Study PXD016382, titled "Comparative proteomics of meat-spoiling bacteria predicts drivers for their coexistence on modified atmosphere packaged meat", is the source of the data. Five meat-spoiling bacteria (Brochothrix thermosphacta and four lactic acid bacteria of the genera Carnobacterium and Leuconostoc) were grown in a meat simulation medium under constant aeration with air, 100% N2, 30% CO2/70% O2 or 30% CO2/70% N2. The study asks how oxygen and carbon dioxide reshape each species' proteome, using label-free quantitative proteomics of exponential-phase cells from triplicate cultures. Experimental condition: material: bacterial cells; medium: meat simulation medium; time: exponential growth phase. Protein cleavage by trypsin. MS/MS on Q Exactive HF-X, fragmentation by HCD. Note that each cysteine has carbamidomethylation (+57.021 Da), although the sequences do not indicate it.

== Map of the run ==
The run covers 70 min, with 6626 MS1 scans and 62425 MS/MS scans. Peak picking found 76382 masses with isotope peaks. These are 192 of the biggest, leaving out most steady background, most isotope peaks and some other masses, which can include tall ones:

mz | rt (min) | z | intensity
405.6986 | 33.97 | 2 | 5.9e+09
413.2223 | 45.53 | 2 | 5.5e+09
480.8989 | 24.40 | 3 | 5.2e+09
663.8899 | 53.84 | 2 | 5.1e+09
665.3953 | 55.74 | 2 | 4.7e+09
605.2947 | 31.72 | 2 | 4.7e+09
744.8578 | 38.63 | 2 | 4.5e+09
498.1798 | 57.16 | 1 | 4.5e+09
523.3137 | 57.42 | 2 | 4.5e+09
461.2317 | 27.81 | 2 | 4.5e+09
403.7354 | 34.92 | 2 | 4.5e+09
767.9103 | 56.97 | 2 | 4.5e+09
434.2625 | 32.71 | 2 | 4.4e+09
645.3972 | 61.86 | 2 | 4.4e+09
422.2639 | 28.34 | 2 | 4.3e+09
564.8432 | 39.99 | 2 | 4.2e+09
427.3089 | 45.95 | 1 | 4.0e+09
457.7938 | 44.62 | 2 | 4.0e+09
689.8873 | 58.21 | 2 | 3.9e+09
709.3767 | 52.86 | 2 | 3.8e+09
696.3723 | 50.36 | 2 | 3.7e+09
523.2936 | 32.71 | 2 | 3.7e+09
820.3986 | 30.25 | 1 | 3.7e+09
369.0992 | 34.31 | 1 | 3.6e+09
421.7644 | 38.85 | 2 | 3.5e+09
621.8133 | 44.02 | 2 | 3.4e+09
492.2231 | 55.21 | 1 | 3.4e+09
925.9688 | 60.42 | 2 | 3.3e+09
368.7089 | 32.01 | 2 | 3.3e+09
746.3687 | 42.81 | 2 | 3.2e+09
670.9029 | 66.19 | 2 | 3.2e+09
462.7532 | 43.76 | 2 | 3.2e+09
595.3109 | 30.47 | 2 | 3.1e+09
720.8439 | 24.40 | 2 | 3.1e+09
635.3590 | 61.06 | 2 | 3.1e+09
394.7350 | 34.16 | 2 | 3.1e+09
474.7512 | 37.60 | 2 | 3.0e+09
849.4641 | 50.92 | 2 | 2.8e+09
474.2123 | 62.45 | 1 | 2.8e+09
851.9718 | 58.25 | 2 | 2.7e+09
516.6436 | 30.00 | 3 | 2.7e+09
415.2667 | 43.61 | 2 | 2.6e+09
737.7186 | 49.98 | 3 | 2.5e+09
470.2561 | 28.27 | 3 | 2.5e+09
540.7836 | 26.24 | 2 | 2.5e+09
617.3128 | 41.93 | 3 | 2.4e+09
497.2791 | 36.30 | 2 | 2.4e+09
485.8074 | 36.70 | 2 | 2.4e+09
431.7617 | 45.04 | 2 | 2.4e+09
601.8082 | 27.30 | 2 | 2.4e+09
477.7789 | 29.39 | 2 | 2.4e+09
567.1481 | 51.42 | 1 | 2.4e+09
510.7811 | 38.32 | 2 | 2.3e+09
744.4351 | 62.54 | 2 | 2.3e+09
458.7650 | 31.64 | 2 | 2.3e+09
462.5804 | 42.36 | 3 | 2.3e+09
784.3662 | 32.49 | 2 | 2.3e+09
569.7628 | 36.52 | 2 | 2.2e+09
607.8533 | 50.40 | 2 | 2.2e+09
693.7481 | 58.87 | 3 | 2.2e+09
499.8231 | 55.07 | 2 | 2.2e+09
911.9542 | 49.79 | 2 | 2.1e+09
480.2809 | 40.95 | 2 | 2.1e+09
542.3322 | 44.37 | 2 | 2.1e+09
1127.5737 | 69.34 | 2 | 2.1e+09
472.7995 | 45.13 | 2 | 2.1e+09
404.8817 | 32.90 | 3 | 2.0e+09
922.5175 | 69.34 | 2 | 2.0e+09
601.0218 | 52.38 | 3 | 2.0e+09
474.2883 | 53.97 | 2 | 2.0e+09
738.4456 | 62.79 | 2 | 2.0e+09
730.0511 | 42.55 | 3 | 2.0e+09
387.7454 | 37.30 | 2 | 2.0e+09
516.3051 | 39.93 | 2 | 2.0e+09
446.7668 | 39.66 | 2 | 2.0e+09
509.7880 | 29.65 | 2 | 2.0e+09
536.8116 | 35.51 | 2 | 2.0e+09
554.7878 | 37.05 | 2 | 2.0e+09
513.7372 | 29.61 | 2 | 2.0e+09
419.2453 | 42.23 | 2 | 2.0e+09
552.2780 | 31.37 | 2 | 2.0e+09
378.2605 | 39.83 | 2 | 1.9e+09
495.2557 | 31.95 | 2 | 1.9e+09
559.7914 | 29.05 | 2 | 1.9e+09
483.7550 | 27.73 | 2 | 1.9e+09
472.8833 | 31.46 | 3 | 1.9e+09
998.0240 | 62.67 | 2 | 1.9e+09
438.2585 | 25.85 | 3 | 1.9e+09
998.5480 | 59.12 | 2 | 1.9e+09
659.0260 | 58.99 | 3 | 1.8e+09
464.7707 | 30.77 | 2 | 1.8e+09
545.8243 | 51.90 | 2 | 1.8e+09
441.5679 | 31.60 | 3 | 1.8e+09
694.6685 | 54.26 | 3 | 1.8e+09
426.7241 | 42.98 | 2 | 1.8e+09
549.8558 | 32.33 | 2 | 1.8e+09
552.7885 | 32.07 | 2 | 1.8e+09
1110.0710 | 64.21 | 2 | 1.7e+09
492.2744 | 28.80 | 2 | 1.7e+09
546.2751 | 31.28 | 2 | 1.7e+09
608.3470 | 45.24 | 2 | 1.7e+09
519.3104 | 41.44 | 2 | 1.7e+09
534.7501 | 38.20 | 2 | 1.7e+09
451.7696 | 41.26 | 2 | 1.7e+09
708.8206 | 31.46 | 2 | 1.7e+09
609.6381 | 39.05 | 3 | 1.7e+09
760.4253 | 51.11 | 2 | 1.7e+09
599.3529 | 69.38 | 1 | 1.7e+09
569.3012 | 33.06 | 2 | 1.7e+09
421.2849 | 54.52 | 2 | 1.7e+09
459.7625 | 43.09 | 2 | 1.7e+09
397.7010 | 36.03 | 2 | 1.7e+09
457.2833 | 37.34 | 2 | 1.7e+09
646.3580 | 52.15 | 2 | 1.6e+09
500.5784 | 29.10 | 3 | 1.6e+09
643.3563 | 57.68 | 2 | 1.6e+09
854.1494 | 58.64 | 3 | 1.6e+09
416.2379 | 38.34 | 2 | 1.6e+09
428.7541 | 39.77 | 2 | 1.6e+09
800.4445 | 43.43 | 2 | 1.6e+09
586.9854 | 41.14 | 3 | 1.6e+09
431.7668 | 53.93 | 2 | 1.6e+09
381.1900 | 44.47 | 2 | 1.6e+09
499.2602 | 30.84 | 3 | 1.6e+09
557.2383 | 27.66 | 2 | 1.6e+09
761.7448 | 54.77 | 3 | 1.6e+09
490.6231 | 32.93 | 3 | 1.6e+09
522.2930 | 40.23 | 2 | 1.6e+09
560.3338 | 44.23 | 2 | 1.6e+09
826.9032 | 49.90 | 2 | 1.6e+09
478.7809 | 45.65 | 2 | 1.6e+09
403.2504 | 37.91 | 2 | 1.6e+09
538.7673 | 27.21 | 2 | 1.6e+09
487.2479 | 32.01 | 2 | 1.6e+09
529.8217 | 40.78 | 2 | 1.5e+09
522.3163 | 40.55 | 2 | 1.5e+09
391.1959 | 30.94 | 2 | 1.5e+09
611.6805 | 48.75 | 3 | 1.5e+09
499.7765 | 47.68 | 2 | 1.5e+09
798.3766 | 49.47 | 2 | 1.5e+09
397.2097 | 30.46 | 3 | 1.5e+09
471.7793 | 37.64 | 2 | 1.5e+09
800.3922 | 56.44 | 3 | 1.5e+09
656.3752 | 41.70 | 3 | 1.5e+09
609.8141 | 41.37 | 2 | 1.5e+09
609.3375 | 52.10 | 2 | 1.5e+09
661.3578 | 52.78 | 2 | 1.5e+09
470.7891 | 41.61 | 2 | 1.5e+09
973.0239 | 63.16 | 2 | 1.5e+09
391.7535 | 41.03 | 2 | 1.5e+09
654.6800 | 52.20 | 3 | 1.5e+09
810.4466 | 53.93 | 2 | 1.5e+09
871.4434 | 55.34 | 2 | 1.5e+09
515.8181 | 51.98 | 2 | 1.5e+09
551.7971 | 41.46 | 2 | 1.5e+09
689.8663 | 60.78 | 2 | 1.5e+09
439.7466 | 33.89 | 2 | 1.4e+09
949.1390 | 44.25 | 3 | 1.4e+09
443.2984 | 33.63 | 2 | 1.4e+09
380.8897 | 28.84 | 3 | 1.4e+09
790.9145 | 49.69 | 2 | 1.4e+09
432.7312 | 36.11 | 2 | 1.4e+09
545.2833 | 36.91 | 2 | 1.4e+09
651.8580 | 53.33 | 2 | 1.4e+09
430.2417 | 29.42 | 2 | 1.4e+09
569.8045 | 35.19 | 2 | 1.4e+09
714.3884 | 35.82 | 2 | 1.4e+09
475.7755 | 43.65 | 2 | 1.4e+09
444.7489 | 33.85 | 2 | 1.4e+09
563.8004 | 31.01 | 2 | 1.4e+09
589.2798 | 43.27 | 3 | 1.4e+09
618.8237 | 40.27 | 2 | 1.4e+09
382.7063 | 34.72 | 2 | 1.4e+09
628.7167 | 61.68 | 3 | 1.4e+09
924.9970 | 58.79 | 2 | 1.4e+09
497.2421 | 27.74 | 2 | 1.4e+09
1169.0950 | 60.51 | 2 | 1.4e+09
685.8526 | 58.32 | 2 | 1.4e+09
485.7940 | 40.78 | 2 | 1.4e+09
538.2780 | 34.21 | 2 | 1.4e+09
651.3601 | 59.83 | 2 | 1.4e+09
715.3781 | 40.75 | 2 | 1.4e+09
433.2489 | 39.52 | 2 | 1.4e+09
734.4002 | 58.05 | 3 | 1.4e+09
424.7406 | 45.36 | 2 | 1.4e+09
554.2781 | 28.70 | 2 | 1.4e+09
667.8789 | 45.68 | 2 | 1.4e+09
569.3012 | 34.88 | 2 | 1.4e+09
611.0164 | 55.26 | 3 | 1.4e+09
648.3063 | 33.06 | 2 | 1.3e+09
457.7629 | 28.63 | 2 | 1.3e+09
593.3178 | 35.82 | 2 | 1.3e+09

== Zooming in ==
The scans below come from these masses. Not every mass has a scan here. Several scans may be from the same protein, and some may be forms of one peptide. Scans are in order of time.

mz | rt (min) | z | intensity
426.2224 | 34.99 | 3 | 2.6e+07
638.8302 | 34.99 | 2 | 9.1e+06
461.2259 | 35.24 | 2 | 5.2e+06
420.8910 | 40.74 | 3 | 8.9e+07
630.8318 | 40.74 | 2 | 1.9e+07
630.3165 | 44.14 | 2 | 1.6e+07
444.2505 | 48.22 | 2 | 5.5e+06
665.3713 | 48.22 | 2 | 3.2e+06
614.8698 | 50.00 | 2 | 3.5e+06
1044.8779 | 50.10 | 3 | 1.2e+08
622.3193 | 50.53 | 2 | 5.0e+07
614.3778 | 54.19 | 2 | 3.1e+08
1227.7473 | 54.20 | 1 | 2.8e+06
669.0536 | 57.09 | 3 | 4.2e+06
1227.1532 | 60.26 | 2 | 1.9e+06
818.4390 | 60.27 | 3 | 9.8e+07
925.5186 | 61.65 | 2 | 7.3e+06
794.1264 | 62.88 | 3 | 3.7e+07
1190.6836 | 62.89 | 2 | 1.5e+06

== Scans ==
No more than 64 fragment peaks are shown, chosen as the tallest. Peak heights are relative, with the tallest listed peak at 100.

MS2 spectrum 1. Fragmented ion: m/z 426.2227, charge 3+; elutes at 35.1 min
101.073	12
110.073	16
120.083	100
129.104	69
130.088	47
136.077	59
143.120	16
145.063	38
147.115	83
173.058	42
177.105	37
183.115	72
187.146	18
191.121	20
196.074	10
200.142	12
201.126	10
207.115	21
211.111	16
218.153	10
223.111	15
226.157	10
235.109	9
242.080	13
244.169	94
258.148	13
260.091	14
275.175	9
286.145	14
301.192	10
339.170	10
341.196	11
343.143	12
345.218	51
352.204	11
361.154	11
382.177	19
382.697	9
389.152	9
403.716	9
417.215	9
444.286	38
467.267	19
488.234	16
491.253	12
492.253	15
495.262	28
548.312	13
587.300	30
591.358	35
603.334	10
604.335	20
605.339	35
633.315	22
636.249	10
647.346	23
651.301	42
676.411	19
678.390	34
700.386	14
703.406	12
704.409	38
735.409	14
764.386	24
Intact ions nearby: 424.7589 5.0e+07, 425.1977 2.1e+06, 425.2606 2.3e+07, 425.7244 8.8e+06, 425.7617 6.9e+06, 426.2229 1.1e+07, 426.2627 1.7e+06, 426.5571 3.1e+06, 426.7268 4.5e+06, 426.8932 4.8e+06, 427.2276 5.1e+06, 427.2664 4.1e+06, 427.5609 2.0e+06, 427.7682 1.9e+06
Interpreted peaks:
mz,ion
147.115,y1 +K
341.196,y3 +GH
488.234,y4 +M(ox)
651.301,y5 +Y
764.386,y6 +I
382.697,y6²⁺
129.104,y1-H2O
130.088,y1-NH3
587.300,y5-CH4SO
700.386,y6-CH4SO
211.111,b2-NH3
382.177,b4-H2O
495.262,b5-H2O
101.073,a1
200.142,a2
286.145,int(DGI)
110.073,imm. H
136.077,imm. Y
Candidate: QVDGIIYM(ox)GHK [99%]

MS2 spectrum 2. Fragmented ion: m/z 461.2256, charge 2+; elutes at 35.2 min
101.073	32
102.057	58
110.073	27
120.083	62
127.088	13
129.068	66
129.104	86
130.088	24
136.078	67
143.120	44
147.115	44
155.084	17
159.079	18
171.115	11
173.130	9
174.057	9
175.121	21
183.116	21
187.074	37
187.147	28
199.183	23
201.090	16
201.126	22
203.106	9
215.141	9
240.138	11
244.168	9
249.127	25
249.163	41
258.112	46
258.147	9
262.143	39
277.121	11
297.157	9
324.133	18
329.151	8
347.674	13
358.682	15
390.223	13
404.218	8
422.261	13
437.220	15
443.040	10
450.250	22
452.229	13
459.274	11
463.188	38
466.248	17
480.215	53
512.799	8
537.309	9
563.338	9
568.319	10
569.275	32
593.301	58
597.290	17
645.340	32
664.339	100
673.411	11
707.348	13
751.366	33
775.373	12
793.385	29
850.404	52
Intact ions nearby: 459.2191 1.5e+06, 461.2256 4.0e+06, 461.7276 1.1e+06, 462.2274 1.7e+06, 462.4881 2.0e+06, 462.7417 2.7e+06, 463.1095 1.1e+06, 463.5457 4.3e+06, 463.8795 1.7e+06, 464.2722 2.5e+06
Interpreted peaks:
mz,ion
147.115,y1 +K
262.143,y2 +D
480.215,y3 +W(diox)
593.301,y4 +L
297.157,y4²⁺
664.339,y5 +A
793.385,y6 +E
850.404,y7 +G
129.068,b2 +AG
258.112,b3 +E
329.151,b4 +A
129.104,y1-H2O
130.088,y1-NH3
463.188,y3-NH3
775.373,y6-H2O
101.073,a2
102.057,imm. E
Candidate: AGEALW(diox)DK [90%]

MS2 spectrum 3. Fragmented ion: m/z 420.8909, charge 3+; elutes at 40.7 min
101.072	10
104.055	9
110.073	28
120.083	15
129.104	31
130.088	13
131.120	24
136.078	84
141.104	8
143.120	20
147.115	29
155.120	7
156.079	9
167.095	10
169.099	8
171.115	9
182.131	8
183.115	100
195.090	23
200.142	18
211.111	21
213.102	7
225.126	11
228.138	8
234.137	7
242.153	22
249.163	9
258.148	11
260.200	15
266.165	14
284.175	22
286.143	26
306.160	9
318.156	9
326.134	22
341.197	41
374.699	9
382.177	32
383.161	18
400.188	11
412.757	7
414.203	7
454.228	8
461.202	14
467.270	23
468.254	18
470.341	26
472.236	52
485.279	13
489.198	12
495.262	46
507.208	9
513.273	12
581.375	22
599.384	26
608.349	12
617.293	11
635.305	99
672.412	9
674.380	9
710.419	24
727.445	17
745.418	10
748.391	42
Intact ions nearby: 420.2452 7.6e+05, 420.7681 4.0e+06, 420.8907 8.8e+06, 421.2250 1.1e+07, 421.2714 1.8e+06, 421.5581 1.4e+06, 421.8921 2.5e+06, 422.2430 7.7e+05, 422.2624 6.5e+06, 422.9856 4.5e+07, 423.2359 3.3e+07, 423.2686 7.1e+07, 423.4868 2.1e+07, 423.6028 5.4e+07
Relative to scan 1, this peptide measures about 16.00 Da lighter. Shared peaks include scan 1's y1 and y3. Shifted by that mass, divided by the ion's charge: that scan's y4 to 472.236, y5 to 635.305, y6 to 748.391, y6²⁺ to 374.699.
Interpreted peaks:
mz,ion
147.115,y1 +K
284.175,y2 +H
341.197,y3 +G
472.236,y4 +M
635.305,y5 +Y
318.156,y5²⁺
748.391,y6 +I
374.699,y6²⁺
228.138,b2 +QV
400.188,b4 +DG
513.273,b5 +I
129.104,y1-H2O
130.088,y1-NH3
266.165,y2-H2O
454.228,y4-H2O
211.111,b2-NH3
382.177,b4-H2O
383.161,b4-NH3
495.262,b5-H2O
608.349,b6-H2O
101.072,a1
200.142,a2
485.279,a5
143.120,int(GI-CO)
167.095,int(GH-CO)
171.115,int(GI)
195.090,int(GH)
286.143,int(DGI)
326.134,int(MGH)
489.198,int(YMGH)
104.055,imm. M
110.073,imm. H
136.078,imm. Y
Candidate: QVDGIIYMGHK [99%]
Another precursor seems to contribute: LQEPLLK (2+, m/z 420.77): b2 242.153, y2 260.200, b4 468.254, y4 470.341, y5 599.384, y6 727.445

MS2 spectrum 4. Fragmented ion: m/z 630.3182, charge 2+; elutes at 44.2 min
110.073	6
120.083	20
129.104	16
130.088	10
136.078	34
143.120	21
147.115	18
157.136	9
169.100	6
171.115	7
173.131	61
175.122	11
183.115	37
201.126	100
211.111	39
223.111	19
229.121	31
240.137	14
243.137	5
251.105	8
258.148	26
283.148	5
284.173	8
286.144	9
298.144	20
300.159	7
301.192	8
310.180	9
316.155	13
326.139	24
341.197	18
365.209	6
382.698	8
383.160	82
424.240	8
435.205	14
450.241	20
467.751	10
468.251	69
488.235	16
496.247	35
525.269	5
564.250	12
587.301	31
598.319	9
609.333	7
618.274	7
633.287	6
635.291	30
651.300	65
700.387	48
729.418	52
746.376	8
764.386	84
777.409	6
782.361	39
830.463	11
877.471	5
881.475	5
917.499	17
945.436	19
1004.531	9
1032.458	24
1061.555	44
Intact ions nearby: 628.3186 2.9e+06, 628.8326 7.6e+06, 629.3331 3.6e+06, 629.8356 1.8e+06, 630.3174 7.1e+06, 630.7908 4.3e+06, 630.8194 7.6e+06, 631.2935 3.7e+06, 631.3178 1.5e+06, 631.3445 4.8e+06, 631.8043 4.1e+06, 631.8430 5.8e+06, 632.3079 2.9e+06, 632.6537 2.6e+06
Compared with scan 1, this peptide measures about 17.02 Da lighter. The peaks in common include that scan's y1, y3, y4, y5, y6 and y6²⁺.
Interpreted peaks:
mz,ion
147.115,y1 +K
284.173,y2 +H
341.197,y3 +G
488.235,y4 +M(ox)
651.300,y5 +Y
764.386,y6 +I
382.698,y6²⁺
877.471,y7 +I
467.751,y8²⁺ +G
525.269,y9²⁺ +D
211.111,b2 +(pyro)-QV
326.139,b3 +D
383.160,b4 +G
496.247,b5 +I
609.333,b6 +I
129.104,y1-H2O
130.088,y1-NH3
587.301,y5-CH4SO
700.387,y6-CH4SO
183.115,a2
298.144,a3
468.251,a5
598.319,prec-CH4SO²⁺
286.144,int(DGI)
110.073,imm. H
136.078,imm. Y
Candidate: (pyro)-QVDGIIYM(ox)GHK [99%]
Another precursor seems to contribute: DLSYFAECQK (2+, m/z 630.79): b2 229.121, b3 316.155, y3 435.205, y4 564.250, y5 635.291, y6 782.361, y8 1032.458

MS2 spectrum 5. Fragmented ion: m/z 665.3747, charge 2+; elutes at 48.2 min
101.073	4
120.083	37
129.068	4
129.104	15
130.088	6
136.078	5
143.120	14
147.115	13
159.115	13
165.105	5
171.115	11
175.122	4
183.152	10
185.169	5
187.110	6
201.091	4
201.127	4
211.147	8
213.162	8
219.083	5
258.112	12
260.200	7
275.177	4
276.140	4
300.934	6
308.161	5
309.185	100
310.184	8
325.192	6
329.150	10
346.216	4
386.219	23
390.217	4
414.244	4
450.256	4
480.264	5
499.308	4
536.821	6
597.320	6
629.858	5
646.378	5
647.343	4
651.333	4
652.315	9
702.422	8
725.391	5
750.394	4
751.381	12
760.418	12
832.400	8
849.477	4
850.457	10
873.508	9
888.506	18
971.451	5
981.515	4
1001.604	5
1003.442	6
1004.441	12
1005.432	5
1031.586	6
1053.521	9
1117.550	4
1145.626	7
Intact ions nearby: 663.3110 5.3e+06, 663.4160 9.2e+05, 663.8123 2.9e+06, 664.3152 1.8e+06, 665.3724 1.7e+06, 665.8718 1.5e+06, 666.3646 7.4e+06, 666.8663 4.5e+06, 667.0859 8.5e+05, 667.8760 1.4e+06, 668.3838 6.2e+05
Against scan 2, this peptide measures about 408.30 Da heavier. Recurring here: scan 2's b2, b3, b4 and y1. Moved by the same mass: that scan's y3 to 888.506 (y8 here).
Interpreted peaks:
mz,ion
147.115,y1 +K
275.177,y3 +GA
346.216,y4 +A
702.422,y7 +DKL
888.506,y8 +W
536.821,y10²⁺ +AL
629.858,y12²⁺ +GE
129.068,b2 +AG
258.112,b3 +E
329.150,b4 +A
129.104,y1-H2O
130.088,y1-NH3
201.127,y2-NH3
101.073,a2
Candidate: AGEALWDKLAGAK [90%]
Another precursor seems to contribute: SVNGTLNFIPNR (2+, m/z 666.36): y1 175.122, b2 187.110, y3 386.219, y4 499.308, y5 646.378, y6 760.418, y7 873.508, y10 1145.626

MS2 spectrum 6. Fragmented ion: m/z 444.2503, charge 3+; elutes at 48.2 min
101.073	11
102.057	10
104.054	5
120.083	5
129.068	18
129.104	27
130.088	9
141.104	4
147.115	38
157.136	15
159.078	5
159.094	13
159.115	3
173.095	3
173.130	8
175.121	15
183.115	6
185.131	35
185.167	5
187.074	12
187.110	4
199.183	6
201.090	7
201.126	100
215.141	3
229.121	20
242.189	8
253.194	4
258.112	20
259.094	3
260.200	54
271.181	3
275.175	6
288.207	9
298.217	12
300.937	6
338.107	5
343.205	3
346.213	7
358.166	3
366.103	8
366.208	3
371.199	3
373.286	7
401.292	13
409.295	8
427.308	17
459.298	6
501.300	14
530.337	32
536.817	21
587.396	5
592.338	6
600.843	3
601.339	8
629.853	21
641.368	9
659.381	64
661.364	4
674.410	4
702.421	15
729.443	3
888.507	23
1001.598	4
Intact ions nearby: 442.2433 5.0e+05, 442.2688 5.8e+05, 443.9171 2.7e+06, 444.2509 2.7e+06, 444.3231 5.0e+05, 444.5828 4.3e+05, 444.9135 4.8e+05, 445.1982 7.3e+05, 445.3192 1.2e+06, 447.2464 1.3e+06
Interpreted peaks:
mz,ion
147.115,y1 +K
275.175,y3 +GA
346.213,y4 +A
459.298,y5 +L
587.396,y6 +K
702.421,y7 +D
888.507,y8 +W
1001.598,y9 +L
501.300,y9²⁺
536.817,y10²⁺ +A
601.339,y11²⁺ +E
629.853,y12²⁺ +G
129.068,b2 +AG
258.112,b3 +E
129.104,y1-H2O
130.088,y1-NH3
201.126,y2-NH3
343.205,y7-NH3²⁺
592.338,y11-H2O²⁺
101.073,a2
157.136,int(AL-CO)
159.078,int(GE-CO)
173.095,int(EA-CO)
185.131,int(AL)
187.074,int(GE)
201.090,int(EA)
242.189,int(KL)
371.199,int(GEAL)
102.057,imm. E
159.094,imm. W
Candidate: AGEALWDKLAGAK isolated at M+1 [99%]

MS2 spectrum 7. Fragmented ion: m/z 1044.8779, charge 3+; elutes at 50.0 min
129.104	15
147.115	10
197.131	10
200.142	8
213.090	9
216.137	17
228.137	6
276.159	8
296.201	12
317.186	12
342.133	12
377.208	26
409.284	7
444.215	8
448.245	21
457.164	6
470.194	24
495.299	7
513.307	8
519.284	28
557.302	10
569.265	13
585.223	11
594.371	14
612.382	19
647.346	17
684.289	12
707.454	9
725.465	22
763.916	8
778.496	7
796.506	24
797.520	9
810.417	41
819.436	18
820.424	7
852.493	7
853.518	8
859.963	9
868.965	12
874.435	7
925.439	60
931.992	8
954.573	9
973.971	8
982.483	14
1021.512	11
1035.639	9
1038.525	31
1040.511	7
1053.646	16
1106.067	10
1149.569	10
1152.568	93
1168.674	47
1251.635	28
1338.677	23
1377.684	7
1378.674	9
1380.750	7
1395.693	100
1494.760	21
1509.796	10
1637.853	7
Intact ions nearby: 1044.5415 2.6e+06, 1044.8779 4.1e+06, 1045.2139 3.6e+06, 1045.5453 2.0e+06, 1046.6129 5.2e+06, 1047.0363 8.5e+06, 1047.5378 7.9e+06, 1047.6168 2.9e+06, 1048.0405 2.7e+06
Interpreted peaks:
mz,ion
147.115,y1 +K
276.159,y2 +E
377.208,y3 +T
448.245,y4 +A
519.284,y5 +A
647.346,y6 +Q
810.417,y7 +Y
925.439,y8 +D
1038.525,y9 +I
1152.568,y10 +N
1251.635,y11 +V
1338.677,y12 +S
1395.693,y13 +G
1494.760,y14 +V
982.483,y18²⁺
216.137,b2 +SK
317.186,b3 +T
513.307,b5 +PV
612.382,b6 +V
725.465,b7 +L
796.506,b8 +A
853.518,b9 +G
954.573,b10 +T
1053.646,b11 +V
1168.674,b12 +D
1380.750,b14 +PD
1509.796,b15 +E
1637.853,b16 +Q
819.436,b16²⁺
868.965,b17²⁺ +V
129.104,y1-H2O
1377.684,y13-H2O
1378.674,y13-NH3
973.971,y18-NH3²⁺
495.299,b5-H2O
594.371,b6-H2O
707.454,b7-H2O
778.496,b8-H2O
1035.639,b11-H2O
859.963,b17-H2O²⁺
931.992,b19-H2O²⁺
197.131,int(PV)
200.142,int(QV-CO)
213.090,int(DP)
228.137,int(QV)
296.201,int(PVV)
342.133,int(PDE)
409.284,int(PVVL)
457.164,int(DPDE)
470.194,int(PDEQ)
569.265,int(PDEQV)
Candidate: SKTPVVLAGTVDPDEQVGSVNIDYQAATEK isolated at M+1 [99%]

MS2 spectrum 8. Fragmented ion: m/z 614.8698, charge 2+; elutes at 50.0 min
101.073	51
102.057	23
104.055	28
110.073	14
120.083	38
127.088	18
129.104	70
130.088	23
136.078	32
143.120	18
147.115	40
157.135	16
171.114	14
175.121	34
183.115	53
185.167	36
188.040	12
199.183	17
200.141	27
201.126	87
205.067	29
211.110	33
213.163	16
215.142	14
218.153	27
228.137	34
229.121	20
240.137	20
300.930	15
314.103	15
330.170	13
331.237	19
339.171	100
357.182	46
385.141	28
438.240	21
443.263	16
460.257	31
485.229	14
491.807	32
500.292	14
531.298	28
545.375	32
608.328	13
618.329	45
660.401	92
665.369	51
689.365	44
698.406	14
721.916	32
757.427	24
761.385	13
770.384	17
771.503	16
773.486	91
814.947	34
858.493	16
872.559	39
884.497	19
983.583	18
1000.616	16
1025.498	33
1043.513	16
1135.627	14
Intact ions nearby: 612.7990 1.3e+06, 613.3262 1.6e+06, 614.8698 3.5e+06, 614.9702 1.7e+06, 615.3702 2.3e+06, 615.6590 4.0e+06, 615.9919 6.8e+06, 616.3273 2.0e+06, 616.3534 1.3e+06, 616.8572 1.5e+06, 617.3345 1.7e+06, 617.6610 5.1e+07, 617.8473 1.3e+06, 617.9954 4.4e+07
Interpreted peaks:
mz,ion
147.115,y1 +K
218.153,y2 +A
331.237,y3 +L
545.375,y5 +TL
660.401,y6 +N(deam)
773.486,y7 +L
872.559,y8 +V
1000.616,y9 +Q
229.121,b2 +EV
357.182,b3 +Q
129.104,y1-H2O
130.088,y1-NH3
200.141,y2-H2O
983.583,y9-NH3
491.807,y9-H2O²⁺
211.110,b2-H2O
339.171,b3-H2O
438.240,b4-H2O
102.057,a1
201.126,a2
330.170,int(LN(deam)T)
101.073,imm. Q
Candidate: EVQVLN(deam)TLLAK [99%]

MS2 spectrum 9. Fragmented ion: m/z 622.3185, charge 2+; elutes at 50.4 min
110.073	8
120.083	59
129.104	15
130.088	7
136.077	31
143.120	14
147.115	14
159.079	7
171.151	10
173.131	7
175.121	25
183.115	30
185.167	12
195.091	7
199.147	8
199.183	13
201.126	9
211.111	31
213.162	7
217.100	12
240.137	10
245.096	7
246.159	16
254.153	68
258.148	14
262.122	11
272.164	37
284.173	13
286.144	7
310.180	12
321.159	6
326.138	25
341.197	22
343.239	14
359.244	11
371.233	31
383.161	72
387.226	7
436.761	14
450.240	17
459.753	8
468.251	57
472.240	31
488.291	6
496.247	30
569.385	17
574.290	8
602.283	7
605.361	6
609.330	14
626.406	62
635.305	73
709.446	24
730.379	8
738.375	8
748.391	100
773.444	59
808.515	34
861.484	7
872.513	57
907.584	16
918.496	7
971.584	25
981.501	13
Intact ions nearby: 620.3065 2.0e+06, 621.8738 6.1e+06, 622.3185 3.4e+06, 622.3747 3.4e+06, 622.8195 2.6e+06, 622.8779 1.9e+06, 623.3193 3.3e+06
Compared with scan 4, the neutral mass is about 16.00 Da lighter. The peaks in common include that scan's b2, b3, b4, b5, b6, y1, y2 and y3. Shifted by that mass, divided by the ion's charge: scan 4's y4 to 472.240, y5 to 635.305, y6 to 748.391, y7 to 861.484, y8²⁺ to 459.753.
Interpreted peaks:
mz,ion
147.115,y1 +K
284.173,y2 +H
341.197,y3 +G
472.240,y4 +M
635.305,y5 +Y
748.391,y6 +I
861.484,y7 +I
918.496,y8 +G
459.753,y8²⁺
211.111,b2 +(pyro)-QV
326.138,b3 +D
383.161,b4 +G
496.247,b5 +I
609.330,b6 +I
129.104,y1-H2O
130.088,y1-NH3
183.115,a2
468.251,a5
286.144,int(DGI)
110.073,imm. H
136.077,imm. Y
Candidate: (pyro)-QVDGIIYMGHK [99%]
Another precursor seems to contribute: ASIVVM(ox)GPLLAR (2+, m/z 621.88): b2 159.079, y1 175.121, y2 246.159, b3 272.164, y3 359.244, b4 371.233, y5 569.385, y6 626.406, y7 773.444, y8 872.513, y9 971.584

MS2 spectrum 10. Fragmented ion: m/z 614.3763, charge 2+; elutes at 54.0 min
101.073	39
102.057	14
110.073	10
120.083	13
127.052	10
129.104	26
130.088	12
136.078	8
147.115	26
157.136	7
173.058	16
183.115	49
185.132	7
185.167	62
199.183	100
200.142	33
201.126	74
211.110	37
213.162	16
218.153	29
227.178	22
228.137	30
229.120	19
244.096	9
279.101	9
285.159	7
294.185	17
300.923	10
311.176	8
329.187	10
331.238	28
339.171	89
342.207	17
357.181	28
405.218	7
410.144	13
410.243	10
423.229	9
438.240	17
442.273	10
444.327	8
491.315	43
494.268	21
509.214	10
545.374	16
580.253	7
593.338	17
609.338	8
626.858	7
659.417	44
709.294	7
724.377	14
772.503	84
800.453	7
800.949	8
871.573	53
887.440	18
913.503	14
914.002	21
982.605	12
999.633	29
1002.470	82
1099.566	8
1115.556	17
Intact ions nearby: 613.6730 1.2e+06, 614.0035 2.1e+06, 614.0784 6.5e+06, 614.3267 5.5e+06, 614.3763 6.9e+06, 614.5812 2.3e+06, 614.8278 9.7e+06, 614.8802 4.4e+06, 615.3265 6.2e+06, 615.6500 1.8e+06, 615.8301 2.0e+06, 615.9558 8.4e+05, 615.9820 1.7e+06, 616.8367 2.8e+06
Relative to scan 8, this peptide measures about 0.99 Da lighter. The peaks in common include that scan's b2, b3, y1, y2, y3 and y5. Moved by the same mass: scan 8's y6 to 659.417, y7 to 772.503, y8 to 871.573, y9 to 999.633.
Interpreted peaks:
mz,ion
147.115,y1 +K
218.153,y2 +A
331.238,y3 +L
444.327,y4 +L
545.374,y5 +T
659.417,y6 +N
772.503,y7 +L
871.573,y8 +V
999.633,y9 +Q
229.120,b2 +EV
357.181,b3 +Q
129.104,y1-H2O
130.088,y1-NH3
200.142,y2-H2O
982.605,y9-NH3
491.315,y9-H2O²⁺
211.110,b2-H2O
339.171,b3-H2O
438.240,b4-H2O
102.057,a1
201.126,a2
329.187,a3
157.136,int(LA-CO)
185.132,int(LA)
185.167,int(VL-CO)
213.162,int(VL)
228.137,int(VQ)
442.273,int(LNTL)
101.073,imm. Q
Candidate: EVQVLNTLLAK [99%]
Another precursor seems to contribute: IIDYMVAEFK (2+, m/z 614.83): b2 227.178, y2 294.185, b3 342.207, y3 423.229, y4 494.268, y5 593.338, y6 724.377, y7 887.440, y8 1002.470, y9 1115.556

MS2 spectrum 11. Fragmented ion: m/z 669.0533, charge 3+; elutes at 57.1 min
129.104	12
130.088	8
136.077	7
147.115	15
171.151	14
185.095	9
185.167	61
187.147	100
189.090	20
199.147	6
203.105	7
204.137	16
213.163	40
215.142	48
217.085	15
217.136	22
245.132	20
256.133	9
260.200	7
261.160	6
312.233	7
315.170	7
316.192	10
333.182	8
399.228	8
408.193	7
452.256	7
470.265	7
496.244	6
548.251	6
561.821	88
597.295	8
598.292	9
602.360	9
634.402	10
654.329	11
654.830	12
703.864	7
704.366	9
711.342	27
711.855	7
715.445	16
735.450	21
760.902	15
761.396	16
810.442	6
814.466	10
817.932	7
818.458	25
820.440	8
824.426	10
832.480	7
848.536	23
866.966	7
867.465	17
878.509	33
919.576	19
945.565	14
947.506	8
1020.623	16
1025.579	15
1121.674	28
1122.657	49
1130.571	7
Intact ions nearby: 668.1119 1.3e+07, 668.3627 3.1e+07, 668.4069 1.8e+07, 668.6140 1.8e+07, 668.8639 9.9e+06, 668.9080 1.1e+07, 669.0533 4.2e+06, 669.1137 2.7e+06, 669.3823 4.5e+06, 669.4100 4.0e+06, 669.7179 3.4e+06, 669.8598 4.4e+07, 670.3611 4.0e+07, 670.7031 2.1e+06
Interpreted peaks:
mz,ion
818.458,y7
947.506,y8 +E
832.480,b8
945.565,b9 +L
704.366,y6-NH3
866.966,y16-NH3²⁺
814.466,b8-H2O
136.077,imm. Y
Candidate: RVAFITGSLLEPINGVYR [50%]; something unlisted [50%]

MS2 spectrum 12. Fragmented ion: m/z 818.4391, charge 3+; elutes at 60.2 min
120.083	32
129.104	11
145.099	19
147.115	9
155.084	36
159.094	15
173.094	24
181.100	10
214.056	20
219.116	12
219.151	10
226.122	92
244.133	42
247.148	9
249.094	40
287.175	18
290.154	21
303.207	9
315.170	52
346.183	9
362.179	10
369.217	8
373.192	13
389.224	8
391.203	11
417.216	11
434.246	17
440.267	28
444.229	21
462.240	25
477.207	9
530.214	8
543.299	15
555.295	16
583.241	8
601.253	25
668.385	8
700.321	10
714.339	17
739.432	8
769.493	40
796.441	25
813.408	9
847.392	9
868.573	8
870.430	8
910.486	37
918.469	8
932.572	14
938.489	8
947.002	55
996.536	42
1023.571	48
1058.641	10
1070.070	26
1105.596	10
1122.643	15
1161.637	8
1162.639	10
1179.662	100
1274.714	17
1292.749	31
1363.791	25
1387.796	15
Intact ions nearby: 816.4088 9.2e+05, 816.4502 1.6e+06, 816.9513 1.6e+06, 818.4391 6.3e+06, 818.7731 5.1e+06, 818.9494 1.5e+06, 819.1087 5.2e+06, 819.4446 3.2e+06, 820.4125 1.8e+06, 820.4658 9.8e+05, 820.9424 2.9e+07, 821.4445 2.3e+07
Interpreted peaks:
mz,ion
147.115,y1 +K
303.207,y3 +GV
440.267,y4 +H
555.295,y5 +D
668.385,y6 +I
796.441,y8 +GA
910.486,y9 +N
1023.571,y10 +L
1122.643,y11 +V
1179.662,y12 +G
1292.749,y13 +I
1363.791,y14 +A
947.002,y19²⁺
996.536,y20²⁺ +V
1070.070,y21²⁺ +F
1105.596,y22²⁺ +A
173.094,b2 +AT
244.133,b3 +A
315.170,b4 +A
462.240,b5 +F
129.104,y1-H2O
1162.639,y12-NH3
938.489,y19-NH3²⁺
155.084,b2-H2O
226.122,b3-H2O
444.229,b5-H2O
543.299,b6-H2O
145.099,a2
287.175,a4
434.246,a5
219.116,int(AF)
219.151,int(FV-CO)
247.148,int(FV)
290.154,int(AAF)
389.224,int(AAFV)
391.203,int(TAAF)
120.083,imm. F
Candidate: ATAAFVGDDELAIGVLNGAIDHGVK [99%]

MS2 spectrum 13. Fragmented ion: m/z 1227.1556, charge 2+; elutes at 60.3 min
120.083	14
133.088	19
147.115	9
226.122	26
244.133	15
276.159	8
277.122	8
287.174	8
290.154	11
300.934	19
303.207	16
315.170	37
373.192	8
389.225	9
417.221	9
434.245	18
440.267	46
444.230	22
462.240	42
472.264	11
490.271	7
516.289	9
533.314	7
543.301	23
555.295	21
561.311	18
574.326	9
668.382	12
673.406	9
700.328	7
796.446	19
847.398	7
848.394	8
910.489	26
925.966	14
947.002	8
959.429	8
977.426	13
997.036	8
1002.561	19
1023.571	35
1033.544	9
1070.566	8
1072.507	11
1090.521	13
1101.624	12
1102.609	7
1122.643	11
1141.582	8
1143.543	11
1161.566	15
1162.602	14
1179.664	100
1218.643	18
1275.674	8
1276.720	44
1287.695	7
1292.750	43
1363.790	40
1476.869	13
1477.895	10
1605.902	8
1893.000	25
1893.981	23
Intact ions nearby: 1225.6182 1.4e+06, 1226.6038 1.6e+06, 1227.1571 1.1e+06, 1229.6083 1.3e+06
The same neutral mass as scan 12, at another charge and at about the same time. Shared peaks include scan 12's y8, y9, y10, y11, y12, y13, y14 and y19²⁺.
Interpreted peaks:
mz,ion
147.115,y1 +K
303.207,y3 +GV
440.267,y4 +H
555.295,y5 +D
668.382,y6 +I
796.446,y8 +GA
910.489,y9 +N
1023.571,y10 +L
1122.643,y11 +V
1179.664,y12 +G
1292.750,y13 +I
1363.790,y14 +A
1476.869,y15 +L
1893.000,y19
947.002,y19²⁺
244.133,b3 +ATA
315.170,b4 +A
462.240,b5 +F
561.311,b6 +V
848.394,b9 +GDD
977.426,b10 +E
1090.521,b11 +L
1161.566,b12 +A
226.122,b3-H2O
444.230,b5-H2O
543.301,b6-H2O
959.429,b10-H2O
1072.507,b11-H2O
1143.543,b12-H2O
287.174,a4
434.245,a5
533.314,a6
1218.643,prec-NH3²⁺
290.154,int(AAF)
389.225,int(AAFV)
120.083,imm. F
Candidate: ATAAFVGDDELAIGVLNGAIDHGVK [99%]

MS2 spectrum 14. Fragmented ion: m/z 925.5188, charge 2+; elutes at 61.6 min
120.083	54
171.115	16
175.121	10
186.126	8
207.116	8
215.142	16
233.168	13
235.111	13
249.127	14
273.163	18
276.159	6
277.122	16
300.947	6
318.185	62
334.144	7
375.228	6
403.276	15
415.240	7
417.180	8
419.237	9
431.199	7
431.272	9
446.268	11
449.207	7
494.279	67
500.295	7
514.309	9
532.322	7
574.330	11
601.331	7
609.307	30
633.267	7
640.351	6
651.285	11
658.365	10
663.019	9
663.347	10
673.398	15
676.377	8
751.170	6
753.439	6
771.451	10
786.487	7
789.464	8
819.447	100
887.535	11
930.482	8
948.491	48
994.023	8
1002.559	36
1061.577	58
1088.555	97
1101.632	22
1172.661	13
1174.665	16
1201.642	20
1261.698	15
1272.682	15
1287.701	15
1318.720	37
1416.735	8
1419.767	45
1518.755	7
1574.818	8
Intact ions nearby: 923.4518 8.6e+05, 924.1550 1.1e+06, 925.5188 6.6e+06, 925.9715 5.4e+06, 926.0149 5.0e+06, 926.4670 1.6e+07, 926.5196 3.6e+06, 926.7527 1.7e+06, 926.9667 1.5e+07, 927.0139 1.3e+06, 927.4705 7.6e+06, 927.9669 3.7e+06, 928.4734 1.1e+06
Interpreted peaks:
mz,ion
175.121,y1 +R
494.279,y4 +GVY
609.307,y5 +N(deam)
819.447,y7 +PI
948.491,y8 +E
1061.577,y9 +L
1174.665,y10 +L
1261.698,y11 +S
1318.720,y12 +G
1419.767,y13 +T
171.115,b2 +VA
318.185,b3 +F
431.272,b4 +I
532.322,b5 +T
676.377,b7 +GS
789.464,b8 +L
930.482,y8-H2O
514.309,b5-H2O
658.365,b7-H2O
771.451,b8-H2O
403.276,a4
215.142,int(IT)
419.237,int(FITG)
120.083,imm. F
Candidate: VAFITGSLLEPIN(deam)GVYR [99%]

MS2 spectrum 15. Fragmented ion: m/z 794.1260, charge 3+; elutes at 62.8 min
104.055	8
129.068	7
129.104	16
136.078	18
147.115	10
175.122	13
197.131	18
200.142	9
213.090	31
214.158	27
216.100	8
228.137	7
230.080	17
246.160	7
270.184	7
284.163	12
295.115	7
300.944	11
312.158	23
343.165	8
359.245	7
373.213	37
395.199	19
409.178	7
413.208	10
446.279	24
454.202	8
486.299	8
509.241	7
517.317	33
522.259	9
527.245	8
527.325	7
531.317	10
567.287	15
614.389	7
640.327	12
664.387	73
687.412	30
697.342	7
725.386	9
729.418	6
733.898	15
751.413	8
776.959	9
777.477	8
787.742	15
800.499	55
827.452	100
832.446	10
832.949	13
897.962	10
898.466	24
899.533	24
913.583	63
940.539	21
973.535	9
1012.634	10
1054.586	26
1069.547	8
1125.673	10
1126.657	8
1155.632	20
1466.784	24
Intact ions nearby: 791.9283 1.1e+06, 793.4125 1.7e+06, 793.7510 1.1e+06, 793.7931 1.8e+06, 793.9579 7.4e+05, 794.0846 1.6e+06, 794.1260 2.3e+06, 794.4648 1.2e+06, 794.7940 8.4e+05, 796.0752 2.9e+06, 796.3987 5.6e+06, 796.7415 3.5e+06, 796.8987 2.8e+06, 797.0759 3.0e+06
Interpreted peaks:
mz,ion
175.122,y1 +R
246.160,y2 +A
359.245,y3 +L
446.279,y4 +S
517.317,y5 +A
664.387,y6 +F
827.452,y7 +Y
940.539,y8 +L
1054.586,y9 +N
1155.632,y10 +T
1466.784,y13 +PDV
733.898,y13²⁺
531.317,b5
687.412,b7 +GV
800.499,b8 +I
913.583,b9 +I
1125.673,b11 +PD
776.959,b15²⁺
725.386,y13-NH3²⁺
200.142,int(NL-CO)
213.090,int(PD)
216.100,int(TN)
228.137,int(NL)
270.184,int(GVI)
312.158,int(PDV)
413.208,int(PDVT)
136.078,imm. Y
Candidate: KTTTVGVIIPDVTNLYFASLAR isolated at M+1 [99%]

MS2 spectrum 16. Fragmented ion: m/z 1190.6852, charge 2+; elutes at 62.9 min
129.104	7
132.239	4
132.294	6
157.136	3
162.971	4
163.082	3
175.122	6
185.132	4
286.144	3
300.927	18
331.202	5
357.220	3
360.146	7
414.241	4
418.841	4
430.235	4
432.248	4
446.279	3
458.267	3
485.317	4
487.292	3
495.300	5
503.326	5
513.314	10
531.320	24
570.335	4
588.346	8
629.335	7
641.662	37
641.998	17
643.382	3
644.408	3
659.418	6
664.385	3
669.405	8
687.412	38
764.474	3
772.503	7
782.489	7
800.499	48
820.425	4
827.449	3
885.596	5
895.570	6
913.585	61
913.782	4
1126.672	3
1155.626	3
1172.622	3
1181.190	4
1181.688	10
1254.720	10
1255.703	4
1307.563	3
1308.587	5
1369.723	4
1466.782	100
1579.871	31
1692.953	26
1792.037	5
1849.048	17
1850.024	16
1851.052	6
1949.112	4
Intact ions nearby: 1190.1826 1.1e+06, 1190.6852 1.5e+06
Interpreted peaks:
mz,ion
175.122,y1 +R
446.279,y4 +SLA
664.385,y6 +FA
827.449,y7 +Y
1155.626,y10 +TNL
1369.723,y12 +DV
1466.782,y13 +P
1579.871,y14 +I
1692.953,y15 +I
1792.037,y16 +V
1849.048,y17 +G
331.202,b3 +KTT
432.248,b4 +T
531.320,b5 +V
588.346,b6 +G
687.412,b7 +V
800.499,b8 +I
913.585,b9 +I
414.241,b4-H2O
513.314,b5-H2O
570.335,b6-H2O
669.405,b7-H2O
782.489,b8-H2O
895.570,b9-H2O
503.326,a5
659.418,a7
772.503,a8
1181.190,prec-H2O²⁺
157.136,int(LA-CO)
185.132,int(LA)
357.220,int(TVGV)
1181.688,prec-H2O²⁺ M+1
Candidate: KTTTVGVIIPDVTNLYFASLAR isolated at M+1 [99%]

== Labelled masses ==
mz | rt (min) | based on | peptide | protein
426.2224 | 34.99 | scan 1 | QVDGIIYM(ox)GHK | ccpA
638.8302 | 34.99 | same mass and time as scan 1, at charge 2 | QVDGIIYM(ox)GHK | ccpA
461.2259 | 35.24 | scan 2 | AGEALW(diox)DK | ccpA
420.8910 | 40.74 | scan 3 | QVDGIIYMGHK | ccpA
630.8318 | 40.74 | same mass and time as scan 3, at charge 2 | QVDGIIYMGHK | ccpA
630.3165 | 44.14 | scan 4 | (pyro)-QVDGIIYM(ox)GHK | ccpA
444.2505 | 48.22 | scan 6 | AGEALWDKLAGAK isolated at M+1 | ccpA
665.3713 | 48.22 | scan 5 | AGEALWDKLAGAK | ccpA
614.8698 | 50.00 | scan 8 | EVQVLN(deam)TLLAK | ccpA
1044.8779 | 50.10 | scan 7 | SKTPVVLAGTVDPDEQVGSVNIDYQAATEK isolated at M+1 | ccpA
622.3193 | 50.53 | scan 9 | (pyro)-QVDGIIYMGHK | ccpA
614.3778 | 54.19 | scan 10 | EVQVLNTLLAK | ccpA
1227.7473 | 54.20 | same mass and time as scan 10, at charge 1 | EVQVLNTLLAK | ccpA
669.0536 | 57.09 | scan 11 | RVAFITGSLLEPINGVYR (uncertain) | ccpA, if the peptide is right
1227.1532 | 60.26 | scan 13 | ATAAFVGDDELAIGVLNGAIDHGVK | ccpA
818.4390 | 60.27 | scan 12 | ATAAFVGDDELAIGVLNGAIDHGVK | ccpA
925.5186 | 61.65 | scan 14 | VAFITGSLLEPIN(deam)GVYR | ccpA
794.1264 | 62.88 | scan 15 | KTTTVGVIIPDVTNLYFASLAR isolated at M+1 | ccpA
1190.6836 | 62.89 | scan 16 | KTTTVGVIIPDVTNLYFASLAR isolated at M+1 | ccpA

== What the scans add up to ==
- Scans 1, 2, 3, 4, 5, 6, 7, 8, 9, 10, 12, 13, 14, 15 and 16: 8 peptides of Catabolite control protein A (ccpA, A0AAW9K3S8). These scans cover residues 62-83, 108-129, 141-170, 183-199 and 228-265 of its 334 residues. Scan 11 may belong here too.